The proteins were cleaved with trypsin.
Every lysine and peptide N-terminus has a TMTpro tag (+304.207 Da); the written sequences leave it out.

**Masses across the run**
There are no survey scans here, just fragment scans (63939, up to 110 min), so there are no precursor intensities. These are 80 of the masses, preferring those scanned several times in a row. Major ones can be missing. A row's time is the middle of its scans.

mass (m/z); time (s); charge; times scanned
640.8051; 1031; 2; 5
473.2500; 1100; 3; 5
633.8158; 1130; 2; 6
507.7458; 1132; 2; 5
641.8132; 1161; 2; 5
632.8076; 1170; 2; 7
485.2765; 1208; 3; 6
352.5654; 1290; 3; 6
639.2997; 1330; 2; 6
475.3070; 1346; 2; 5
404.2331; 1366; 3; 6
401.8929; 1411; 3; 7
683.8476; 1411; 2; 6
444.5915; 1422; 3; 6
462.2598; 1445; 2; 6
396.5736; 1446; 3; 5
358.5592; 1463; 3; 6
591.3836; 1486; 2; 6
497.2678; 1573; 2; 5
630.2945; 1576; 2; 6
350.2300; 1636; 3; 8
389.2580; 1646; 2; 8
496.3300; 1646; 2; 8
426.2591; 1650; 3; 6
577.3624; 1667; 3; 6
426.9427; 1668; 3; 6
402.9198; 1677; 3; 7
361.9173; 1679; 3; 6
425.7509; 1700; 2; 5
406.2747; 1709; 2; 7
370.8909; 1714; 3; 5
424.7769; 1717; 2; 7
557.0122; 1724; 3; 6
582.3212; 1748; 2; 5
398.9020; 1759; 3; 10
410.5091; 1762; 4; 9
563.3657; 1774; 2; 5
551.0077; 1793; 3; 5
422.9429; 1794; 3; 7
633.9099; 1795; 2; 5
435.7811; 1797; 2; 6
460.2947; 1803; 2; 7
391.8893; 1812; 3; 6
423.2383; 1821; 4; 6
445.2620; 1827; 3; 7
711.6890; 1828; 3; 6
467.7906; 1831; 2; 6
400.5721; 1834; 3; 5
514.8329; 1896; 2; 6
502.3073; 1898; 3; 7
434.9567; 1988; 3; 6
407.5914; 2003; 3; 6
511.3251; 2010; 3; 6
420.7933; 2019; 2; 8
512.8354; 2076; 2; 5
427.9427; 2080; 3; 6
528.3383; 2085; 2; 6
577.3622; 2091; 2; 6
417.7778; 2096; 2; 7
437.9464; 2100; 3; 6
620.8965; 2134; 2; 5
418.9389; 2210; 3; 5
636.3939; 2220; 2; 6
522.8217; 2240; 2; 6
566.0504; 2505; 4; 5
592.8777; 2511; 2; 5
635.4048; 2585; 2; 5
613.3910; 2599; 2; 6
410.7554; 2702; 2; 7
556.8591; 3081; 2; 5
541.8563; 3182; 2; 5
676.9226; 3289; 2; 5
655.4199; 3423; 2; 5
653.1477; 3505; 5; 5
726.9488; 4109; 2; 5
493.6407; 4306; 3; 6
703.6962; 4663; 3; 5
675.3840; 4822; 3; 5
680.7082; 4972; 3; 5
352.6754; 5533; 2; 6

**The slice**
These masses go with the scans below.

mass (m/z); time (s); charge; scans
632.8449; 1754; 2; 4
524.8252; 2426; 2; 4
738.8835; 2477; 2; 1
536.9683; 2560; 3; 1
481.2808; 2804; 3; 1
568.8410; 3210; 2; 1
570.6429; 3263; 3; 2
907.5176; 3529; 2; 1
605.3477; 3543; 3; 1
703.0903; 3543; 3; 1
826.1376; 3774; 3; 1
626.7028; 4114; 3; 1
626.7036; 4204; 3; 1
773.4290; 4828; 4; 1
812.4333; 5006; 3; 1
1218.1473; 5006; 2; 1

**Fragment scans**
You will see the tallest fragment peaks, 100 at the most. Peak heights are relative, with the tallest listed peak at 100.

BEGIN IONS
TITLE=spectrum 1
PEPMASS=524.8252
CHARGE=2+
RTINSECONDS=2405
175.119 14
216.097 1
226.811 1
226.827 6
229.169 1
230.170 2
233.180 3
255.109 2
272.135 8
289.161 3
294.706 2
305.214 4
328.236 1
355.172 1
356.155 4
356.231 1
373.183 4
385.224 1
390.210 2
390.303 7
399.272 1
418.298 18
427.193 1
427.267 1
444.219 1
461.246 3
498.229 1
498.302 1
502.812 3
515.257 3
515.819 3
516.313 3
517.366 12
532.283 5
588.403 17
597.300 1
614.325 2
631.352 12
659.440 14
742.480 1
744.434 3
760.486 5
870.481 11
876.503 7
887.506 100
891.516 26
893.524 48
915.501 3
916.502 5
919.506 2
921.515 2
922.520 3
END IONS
Best match: IVAATNR 99%
Fragment matches: 175.119: y_1, 289.161: y_2, 390.210: y_3, 461.246: y_4, 532.283: y_5, 631.352: y_6, 418.298: b_1, 517.366: b_2, 588.403: b_3, 659.440: b_4, 760.486: b_5, 272.135: y_2-NH3, 373.183: y_3-NH3, 444.219: y_4-NH3, 515.257: y_5-NH3, 614.325: y_6-NH3, 742.480: b_5-H2O, 390.303: a_1, 515.819: precursor-H2O^2+, 516.313: precursor-NH3^2+, 305.214: cleaved tag

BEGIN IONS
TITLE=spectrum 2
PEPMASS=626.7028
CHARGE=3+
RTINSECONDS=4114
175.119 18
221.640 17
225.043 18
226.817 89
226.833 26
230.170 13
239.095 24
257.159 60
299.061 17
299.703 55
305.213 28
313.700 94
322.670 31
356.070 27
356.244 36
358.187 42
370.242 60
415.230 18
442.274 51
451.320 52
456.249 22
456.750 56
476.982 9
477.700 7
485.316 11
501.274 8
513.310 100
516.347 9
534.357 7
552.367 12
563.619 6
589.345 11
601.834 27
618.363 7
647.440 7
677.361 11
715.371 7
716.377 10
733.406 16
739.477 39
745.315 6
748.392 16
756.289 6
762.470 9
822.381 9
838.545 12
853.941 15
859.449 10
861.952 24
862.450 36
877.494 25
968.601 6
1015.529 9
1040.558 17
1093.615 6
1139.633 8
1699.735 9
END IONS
Best match: HALIVYDD[-18.0106]LTK 40% or HALIVYDDLT[-18.0106]K 35% or HALIVYD[-18.0106]DLTK 10%
Fragment matches (best match): 451.320: y_1, 552.367: y_2, 762.470: y_4, 877.494: y_5, 1040.558: y_6, 1139.633: y_7, 442.274: b_1, 221.640: b_1^2+, 513.310: b_2, 257.159: b_2^2+, 313.700: b_3^2+, 739.477: b_4, 370.242: b_4^2+, 838.545: b_5, 534.357: y_2-H2O, 647.440: y_3-H2O, 485.316: a_2, 305.213: cleaved tag

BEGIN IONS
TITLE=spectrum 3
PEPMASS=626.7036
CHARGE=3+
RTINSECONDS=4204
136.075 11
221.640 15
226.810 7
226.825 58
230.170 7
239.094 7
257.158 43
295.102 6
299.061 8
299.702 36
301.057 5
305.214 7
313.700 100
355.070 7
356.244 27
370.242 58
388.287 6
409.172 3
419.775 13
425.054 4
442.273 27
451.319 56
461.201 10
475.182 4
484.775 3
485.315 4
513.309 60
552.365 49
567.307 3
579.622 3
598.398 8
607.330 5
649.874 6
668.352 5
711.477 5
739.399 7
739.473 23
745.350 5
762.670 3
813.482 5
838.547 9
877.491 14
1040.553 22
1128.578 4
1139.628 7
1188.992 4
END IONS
Best match: HALIVYD[-18.0106]DLTK 50% or HALIVYDD[-18.0106]LTK 40%
Fragment matches (best match): 451.319: y_1, 552.365: y_2, 877.491: y_5, 1040.553: y_6, 1139.628: y_7, 442.273: b_1, 221.640: b_1^2+, 513.309: b_2, 257.158: b_2^2+, 313.700: b_3^2+, 739.473: b_4, 370.242: b_4^2+, 838.547: b_5, 419.775: b_5^2+, 607.330: b_8^2+, 485.315: a_2, 598.398: a_3, 711.477: a_4, 475.182: int(VYD[-18.0106]D), 136.075: Y immonium, 305.214: cleaved tag

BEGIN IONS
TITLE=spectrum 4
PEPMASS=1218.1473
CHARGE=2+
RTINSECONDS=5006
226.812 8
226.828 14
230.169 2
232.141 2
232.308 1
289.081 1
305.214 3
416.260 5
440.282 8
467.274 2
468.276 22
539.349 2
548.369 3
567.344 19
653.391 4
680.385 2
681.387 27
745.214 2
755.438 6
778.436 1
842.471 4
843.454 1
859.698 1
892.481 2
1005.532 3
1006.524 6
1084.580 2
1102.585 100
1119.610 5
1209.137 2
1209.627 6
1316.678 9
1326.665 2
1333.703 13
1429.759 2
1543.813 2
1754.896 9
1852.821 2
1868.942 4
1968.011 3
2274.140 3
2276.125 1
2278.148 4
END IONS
Best match: YVNPNNIVDPYSPLELAGR 99%
Fragment matches: 232.141: y_2, 416.260: y_4, 755.438: y_7, 842.471: y_8, 1005.532: y_9, 1102.585: y_10, 1316.678: y_12, 1429.759: y_13, 1543.813: y_14, 1754.896: y_16, 1868.942: y_17, 1968.011: y_18, 468.276: b_1, 567.344: b_2, 681.387: b_3, 778.436: b_4, 892.481: b_5, 1006.524: b_6, 1119.610: b_7, 1333.703: b_9, 1084.580: y_10-H2O, 440.282: a_1, 539.349: a_2, 653.391: a_3, 1209.137: precursor-H2O^2+, 1209.627: precursor-NH3^2+, 305.214: cleaved tag

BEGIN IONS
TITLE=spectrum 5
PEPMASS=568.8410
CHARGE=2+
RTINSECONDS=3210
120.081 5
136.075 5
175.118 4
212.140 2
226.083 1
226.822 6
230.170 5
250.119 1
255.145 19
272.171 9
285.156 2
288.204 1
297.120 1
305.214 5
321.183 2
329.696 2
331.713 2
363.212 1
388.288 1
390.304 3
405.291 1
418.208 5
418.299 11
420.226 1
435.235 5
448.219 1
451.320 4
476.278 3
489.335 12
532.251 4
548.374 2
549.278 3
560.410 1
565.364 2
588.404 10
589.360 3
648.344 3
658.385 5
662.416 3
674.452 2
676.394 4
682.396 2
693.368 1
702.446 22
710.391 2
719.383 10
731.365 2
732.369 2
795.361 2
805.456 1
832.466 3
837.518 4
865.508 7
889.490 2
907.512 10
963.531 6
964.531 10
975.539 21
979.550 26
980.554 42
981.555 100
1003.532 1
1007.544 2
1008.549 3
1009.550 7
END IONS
Best match: IAVNYPR 99%
Fragment matches: 175.118: y_1, 272.171: y_2, 435.235: y_3, 549.278: y_4, 648.344: y_5, 719.383: y_6, 418.299: b_1, 489.335: b_2, 588.404: b_3, 702.446: b_4, 865.508: b_5, 255.145: y_2-NH3, 418.208: y_3-NH3, 532.251: y_4-NH3, 390.304: a_1, 560.410: a_3, 674.452: a_4, 837.518: a_5, 285.156: int(AVN), 448.219: int(AVNY), 136.075: Y immonium, 305.214: cleaved tag

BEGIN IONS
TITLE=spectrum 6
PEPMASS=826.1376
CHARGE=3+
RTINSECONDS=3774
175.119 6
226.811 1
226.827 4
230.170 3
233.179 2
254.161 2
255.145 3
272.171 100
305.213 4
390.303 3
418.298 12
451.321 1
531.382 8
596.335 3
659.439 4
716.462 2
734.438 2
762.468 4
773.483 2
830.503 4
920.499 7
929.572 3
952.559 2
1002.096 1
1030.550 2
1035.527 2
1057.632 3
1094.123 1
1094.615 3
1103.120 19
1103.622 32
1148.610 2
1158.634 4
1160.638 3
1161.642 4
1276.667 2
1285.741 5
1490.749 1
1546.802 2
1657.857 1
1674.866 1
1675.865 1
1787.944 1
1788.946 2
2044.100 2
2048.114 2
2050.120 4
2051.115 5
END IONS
Best match: LIQGGGVQIDGEKVSDPR 99%
Fragment matches: 175.119: y_1, 272.171: y_2, 596.335: y_8^2+, 418.298: b_1, 531.382: b_2, 659.439: b_3, 716.462: b_4, 773.483: b_5, 830.503: b_6, 929.572: b_7, 1057.632: b_8, 1285.741: b_10, 952.559: b_13^2+, 1002.096: b_14^2+, 1103.120: b_16^2+, 254.161: y_2-H2O, 255.145: y_2-NH3, 1094.123: b_16-H2O^2+, 1094.615: b_16-NH3^2+, 390.303: a_1, 734.438: int(KVSD), 305.213: cleaved tag, 1103.622: b_16^2+ 13C

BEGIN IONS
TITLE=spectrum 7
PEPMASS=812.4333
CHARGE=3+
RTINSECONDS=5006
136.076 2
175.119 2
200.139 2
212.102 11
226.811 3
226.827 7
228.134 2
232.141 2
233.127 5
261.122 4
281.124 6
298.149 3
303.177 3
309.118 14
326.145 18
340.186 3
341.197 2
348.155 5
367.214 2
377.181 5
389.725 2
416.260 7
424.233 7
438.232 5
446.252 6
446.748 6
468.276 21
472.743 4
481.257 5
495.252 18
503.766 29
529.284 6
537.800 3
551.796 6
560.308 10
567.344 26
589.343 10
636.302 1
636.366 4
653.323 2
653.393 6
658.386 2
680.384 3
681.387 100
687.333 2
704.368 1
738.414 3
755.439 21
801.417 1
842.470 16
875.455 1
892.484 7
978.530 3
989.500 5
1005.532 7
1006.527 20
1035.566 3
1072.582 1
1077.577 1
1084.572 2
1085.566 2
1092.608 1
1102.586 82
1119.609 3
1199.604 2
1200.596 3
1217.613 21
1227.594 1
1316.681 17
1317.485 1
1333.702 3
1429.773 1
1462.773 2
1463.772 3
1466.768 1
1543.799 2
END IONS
The same neutral mass as scan 4, at another charge and at about the same time. Shared peaks include scan 4's y_4, y_7, y_8, y_9, y_10, y_12, y_13 and y_14.
Best match: YVNPNNIVDPYSPLELAGR 99%
Fragment matches: 175.119: y_1, 232.141: y_2, 303.177: y_3, 416.260: y_4, 658.386: y_6, 755.439: y_7, 842.470: y_8, 1005.532: y_9, 1102.586: y_10, 551.796: y_10^2+, 1217.613: y_11, 1316.681: y_12, 1429.773: y_13, 1543.799: y_14, 468.276: b_1, 567.344: b_2, 681.387: b_3, 892.484: b_5, 1006.527: b_6, 1119.609: b_7, 1333.702: b_9, 738.414: y_7-NH3, 1084.572: y_10-H2O, 1085.566: y_10-NH3, 1199.604: y_11-H2O, 1200.596: y_11-NH3, 875.455: b_5-NH3, 989.500: b_6-NH3, 653.393: a_3, 978.530: a_6, 200.139: int(NI-CO), 212.102: int(NP), 228.134: int(NI), 233.127: int(PY-CO), 261.122: int(PY), 326.145: int(NPN), 340.186: int(PLE), 348.155: int(PYS), 653.323: int(PNNIVD), 687.333: int(PYSPLE), 136.076: Y immonium

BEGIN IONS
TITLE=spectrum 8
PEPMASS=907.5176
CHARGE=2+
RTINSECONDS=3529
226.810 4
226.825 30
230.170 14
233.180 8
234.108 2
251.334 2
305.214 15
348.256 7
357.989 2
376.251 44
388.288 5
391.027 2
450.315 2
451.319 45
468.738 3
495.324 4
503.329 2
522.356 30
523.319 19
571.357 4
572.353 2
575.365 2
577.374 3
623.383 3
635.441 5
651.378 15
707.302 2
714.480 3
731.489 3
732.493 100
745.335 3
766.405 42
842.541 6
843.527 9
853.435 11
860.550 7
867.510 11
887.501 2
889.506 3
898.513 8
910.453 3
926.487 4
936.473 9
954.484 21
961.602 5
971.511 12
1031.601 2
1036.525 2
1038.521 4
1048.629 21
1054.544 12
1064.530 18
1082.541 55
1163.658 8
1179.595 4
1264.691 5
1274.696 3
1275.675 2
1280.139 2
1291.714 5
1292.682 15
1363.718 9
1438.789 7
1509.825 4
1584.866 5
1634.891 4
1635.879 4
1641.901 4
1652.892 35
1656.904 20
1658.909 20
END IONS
Best match: AFQDSTQPLAK 85% or AFQDSTQPIAK 10%
Fragment matches (best match): 451.319: y_1, 522.356: y_2, 635.441: y_3, 732.493: y_4, 860.550: y_5, 961.602: y_6, 1048.629: y_7, 1163.658: y_8, 1291.714: y_9, 1438.789: y_10, 376.251: b_1, 523.319: b_2, 651.378: b_3, 766.405: b_4, 853.435: b_5, 954.484: b_6, 1082.541: b_7, 1179.595: b_8, 1292.682: b_9, 1363.718: b_10, 714.480: y_4-H2O, 843.527: y_5-NH3, 1031.601: y_7-NH3, 1274.696: y_9-NH3, 936.473: b_6-H2O, 1064.530: b_7-H2O, 348.256: a_1, 495.324: a_2, 623.383: a_3, 926.487: a_6, 1054.544: a_7, 1264.691: a_9, 898.513: precursor-H2O^2+, 305.214: cleaved tag

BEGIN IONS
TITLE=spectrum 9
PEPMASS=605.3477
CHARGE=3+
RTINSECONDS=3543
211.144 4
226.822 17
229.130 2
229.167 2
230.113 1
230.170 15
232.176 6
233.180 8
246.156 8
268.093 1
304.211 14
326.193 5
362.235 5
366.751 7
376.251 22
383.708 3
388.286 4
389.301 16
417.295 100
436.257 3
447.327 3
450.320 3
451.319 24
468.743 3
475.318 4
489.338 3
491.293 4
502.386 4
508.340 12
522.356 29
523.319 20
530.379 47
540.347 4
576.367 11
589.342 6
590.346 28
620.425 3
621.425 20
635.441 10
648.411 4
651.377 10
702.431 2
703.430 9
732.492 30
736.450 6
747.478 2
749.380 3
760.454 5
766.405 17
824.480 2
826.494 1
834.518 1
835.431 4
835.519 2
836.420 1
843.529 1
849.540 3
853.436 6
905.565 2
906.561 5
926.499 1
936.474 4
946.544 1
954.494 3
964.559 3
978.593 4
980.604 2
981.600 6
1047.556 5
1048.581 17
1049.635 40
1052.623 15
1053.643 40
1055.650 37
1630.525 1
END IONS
Same neutral mass as scan 8, in a different charge state and at about the same time. Shared peaks include scan 8's b_2, b_3, b_4, b_5, y_1, y_2, y_3 and y_4.
Best match: AFQDSTQPLAK 85% or AFQDSTQPIAK 10%
Fragment matches (best match): 451.319: y_1, 522.356: y_2, 635.441: y_3, 732.492: y_4, 366.751: y_4^2+, 376.251: b_1, 523.319: b_2, 651.377: b_3, 766.405: b_4, 853.436: b_5, 843.529: y_5-NH3, 749.380: b_4-NH3, 835.431: b_5-H2O, 936.474: b_6-H2O

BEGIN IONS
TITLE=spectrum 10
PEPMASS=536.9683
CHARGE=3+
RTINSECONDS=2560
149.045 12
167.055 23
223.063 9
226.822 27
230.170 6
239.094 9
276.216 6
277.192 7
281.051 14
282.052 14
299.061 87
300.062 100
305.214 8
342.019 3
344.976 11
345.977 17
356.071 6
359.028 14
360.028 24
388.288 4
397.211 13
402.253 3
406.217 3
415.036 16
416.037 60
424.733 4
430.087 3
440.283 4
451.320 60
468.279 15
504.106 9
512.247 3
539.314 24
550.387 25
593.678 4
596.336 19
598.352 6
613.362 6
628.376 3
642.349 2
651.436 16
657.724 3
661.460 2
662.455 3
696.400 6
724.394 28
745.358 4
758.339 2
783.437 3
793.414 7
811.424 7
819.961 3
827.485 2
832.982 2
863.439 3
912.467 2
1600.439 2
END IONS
Best match: YAGQSM[+15.9949]TVK 99%
Fragment matches: 451.320: y_1, 550.387: y_2, 651.436: y_3, 468.279: b_1, 539.314: b_2, 596.336: b_3, 724.394: b_4, 811.424: b_5, 793.414: b_5-H2O, 440.283: a_1, 696.400: a_4, 783.437: a_5, 305.214: cleaved tag

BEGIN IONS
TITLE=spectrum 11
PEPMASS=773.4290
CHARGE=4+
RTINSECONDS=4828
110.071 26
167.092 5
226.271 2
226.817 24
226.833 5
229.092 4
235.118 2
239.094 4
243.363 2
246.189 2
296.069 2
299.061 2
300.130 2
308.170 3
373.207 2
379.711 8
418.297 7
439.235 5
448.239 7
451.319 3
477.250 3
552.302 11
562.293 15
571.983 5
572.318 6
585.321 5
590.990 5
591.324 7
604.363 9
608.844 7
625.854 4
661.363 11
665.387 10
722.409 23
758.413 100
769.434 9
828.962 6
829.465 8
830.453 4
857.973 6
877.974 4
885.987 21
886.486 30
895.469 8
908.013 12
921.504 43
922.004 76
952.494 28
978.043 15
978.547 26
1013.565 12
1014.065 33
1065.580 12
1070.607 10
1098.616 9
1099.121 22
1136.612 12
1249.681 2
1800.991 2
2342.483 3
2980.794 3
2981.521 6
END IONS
Best match: IGEIRDDILNVNGGAIALGHPVGATGTR 99%
Fragment matches: 562.293: y_6, 661.363: y_7, 758.413: y_8, 379.711: y_8^2+, 895.469: y_9, 448.239: y_9^2+, 952.494: y_10, 1065.580: y_11, 1136.612: y_12, 418.297: b_1, 604.363: b_3, 552.302: b_7^2+, 608.844: b_8^2+, 665.387: b_9^2+, 722.409: b_10^2+, 828.962: b_12^2+, 885.987: b_14^2+, 921.504: b_15^2+, 978.043: b_16^2+, 1013.565: b_17^2+, 1098.616: b_19^2+, 886.486: b_24^3+, 439.235: y_9-H2O^2+, 229.092: int(NGG), 235.118: int(HP), 300.130: int(NGGA), 308.170: int(LGH), 110.071: H immonium, 829.465: b_12^2+ 13C, 922.004: b_15^2+ 13C, 978.547: b_16^2+ 13C, 1099.121: b_19^2+ 13C

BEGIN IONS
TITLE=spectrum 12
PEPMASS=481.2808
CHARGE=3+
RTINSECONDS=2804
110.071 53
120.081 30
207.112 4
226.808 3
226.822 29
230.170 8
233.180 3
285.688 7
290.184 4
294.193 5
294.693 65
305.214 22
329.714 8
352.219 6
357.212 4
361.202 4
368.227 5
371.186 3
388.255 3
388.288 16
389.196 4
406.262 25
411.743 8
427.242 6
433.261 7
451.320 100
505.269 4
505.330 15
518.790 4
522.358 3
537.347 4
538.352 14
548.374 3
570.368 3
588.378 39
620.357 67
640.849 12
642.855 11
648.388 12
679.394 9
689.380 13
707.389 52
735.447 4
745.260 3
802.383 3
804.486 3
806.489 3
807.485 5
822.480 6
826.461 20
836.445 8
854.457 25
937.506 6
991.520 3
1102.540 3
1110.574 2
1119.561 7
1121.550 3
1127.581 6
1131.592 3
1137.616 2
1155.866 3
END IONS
Best match: TVDSFHK 99%
Fragment matches: 451.320: y_1, 588.378: y_2, 294.693: y_2^2+, 735.447: y_3, 368.227: y_3^2+, 822.480: y_4, 411.743: y_4^2+, 937.506: y_5, 518.790: y_6^2+, 406.262: b_1, 505.330: b_2, 620.357: b_3, 707.389: b_4, 854.457: b_5, 991.520: b_6, 570.368: y_2-H2O, 689.380: b_4-H2O, 836.445: b_5-H2O, 679.394: a_4, 826.461: a_5, 110.071: H immonium, 120.081: F immonium, 305.214: cleaved tag

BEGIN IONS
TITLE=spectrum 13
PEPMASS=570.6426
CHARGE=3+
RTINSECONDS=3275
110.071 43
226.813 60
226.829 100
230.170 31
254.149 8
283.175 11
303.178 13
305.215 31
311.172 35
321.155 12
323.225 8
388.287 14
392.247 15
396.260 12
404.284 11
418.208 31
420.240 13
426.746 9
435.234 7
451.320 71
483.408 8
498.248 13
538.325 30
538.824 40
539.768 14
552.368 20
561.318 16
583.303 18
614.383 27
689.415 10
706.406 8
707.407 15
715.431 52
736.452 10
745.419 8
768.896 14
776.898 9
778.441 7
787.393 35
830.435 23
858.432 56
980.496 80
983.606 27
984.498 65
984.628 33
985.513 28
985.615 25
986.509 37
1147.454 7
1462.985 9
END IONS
Best match: DYFGAHTYK 99%
Fragment matches: 451.320: y_1, 614.383: y_2, 715.431: y_3, 426.746: y_4^2+, 420.240: b_1, 583.303: b_2, 787.393: b_4, 858.432: b_5, 498.248: b_6^2+, 539.768: b_7-H2O^2+, 392.247: a_1, 830.435: a_5, 110.071: H immonium, 305.215: cleaved tag

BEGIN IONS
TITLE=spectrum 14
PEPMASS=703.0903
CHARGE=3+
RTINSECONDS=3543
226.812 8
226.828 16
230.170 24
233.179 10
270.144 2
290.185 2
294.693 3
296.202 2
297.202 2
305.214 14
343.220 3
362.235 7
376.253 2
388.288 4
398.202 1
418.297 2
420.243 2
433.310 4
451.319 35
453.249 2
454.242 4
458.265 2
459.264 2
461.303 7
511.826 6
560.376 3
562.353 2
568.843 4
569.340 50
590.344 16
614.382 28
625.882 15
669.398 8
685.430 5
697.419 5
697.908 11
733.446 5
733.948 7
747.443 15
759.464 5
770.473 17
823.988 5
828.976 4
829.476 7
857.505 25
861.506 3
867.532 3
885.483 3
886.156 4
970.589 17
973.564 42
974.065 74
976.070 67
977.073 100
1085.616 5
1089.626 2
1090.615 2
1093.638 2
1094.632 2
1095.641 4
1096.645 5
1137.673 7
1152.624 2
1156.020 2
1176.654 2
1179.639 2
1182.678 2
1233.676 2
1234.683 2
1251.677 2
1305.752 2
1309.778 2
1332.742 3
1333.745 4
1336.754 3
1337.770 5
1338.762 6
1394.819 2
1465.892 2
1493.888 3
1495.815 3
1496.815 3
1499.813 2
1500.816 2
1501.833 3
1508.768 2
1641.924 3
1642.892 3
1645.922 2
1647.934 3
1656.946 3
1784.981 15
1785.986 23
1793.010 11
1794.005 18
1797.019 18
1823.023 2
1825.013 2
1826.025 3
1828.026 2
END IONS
Best match: GVEKDISGVYK 99%
Fragment matches: 451.319: y_1, 614.382: y_2, 770.473: y_4, 857.505: y_5, 970.589: y_6, 1085.616: y_7, 759.464: y_8^2+, 823.988: y_9^2+, 362.235: b_1, 461.303: b_2, 590.344: b_3, 511.826: b_4^2+, 1137.673: b_5, 569.340: b_5^2+, 625.882: b_6^2+, 669.398: b_7^2+, 1394.819: b_8, 697.908: b_8^2+, 1493.888: b_9, 747.443: b_9^2+, 1656.946: b_10, 828.976: b_10^2+, 433.310: a_2, 562.353: a_3, 1465.892: a_9, 697.419: precursor-NH3^3+, 305.214: cleaved tag

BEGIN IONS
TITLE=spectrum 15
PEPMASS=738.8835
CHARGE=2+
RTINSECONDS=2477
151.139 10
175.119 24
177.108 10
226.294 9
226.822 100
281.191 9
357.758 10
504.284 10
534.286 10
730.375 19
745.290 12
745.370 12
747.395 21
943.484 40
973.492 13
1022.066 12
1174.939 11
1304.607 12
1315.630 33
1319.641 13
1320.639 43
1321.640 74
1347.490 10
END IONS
Best match: NDVNPEITDR 90%
Fragment matches: 175.119: y_1, 504.284: y_4, 730.375: y_6, 943.484: y_8, 534.286: b_2, 747.395: b_4, 973.492: b_6

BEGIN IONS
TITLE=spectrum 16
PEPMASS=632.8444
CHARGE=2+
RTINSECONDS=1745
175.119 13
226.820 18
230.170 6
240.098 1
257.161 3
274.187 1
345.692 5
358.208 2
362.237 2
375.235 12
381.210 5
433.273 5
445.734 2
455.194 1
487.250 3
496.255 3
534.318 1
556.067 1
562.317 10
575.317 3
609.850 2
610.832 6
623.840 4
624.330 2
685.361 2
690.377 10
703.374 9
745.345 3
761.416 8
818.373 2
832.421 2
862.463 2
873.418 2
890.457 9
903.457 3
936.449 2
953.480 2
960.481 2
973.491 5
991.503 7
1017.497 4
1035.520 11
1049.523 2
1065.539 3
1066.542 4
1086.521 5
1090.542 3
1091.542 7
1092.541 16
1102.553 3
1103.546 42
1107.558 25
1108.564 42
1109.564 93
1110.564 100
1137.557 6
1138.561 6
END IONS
Best match: GAEQAETVR 99%
Fragment matches: 175.119: y_1, 274.187: y_2, 375.235: y_3, 575.317: y_5, 703.374: y_6, 832.421: y_7, 903.457: y_8, 362.237: b_1, 433.273: b_2, 562.317: b_3, 690.377: b_4, 761.416: b_5, 890.457: b_6, 991.503: b_7, 257.161: y_2-NH3, 358.208: y_3-NH3, 487.250: y_4-NH3, 685.361: y_6-H2O, 973.491: b_7-H2O, 534.318: a_3, 862.463: a_6, 623.840: precursor-H2O^2+, 624.330: precursor-NH3^2+

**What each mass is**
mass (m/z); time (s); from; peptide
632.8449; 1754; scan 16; GAEQAETVR
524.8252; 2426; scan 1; IVAATNR
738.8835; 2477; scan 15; NDVNPEITDR
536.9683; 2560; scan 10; YAGQSM[+15.9949]TVK
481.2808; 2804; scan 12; TVDSFHK
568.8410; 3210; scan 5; IAVNYPR
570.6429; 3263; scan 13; DYFGAHTYK
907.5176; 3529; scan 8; AFQDSTQPLAK
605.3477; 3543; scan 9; AFQDSTQPLAK
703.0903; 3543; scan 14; GVEKDISGVYK
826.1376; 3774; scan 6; LIQGGGVQIDGEKVSDPR
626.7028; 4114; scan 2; HALIVYDD[-18.0106]LTK (site uncertain)
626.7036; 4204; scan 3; HALIVYD[-18.0106]DLTK (site uncertain)
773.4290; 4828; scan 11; IGEIRDDILNVNGGAIALGHPVGATGTR
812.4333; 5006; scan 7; YVNPNNIVDPYSPLELAGR
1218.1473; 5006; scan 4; YVNPNNIVDPYSPLELAGR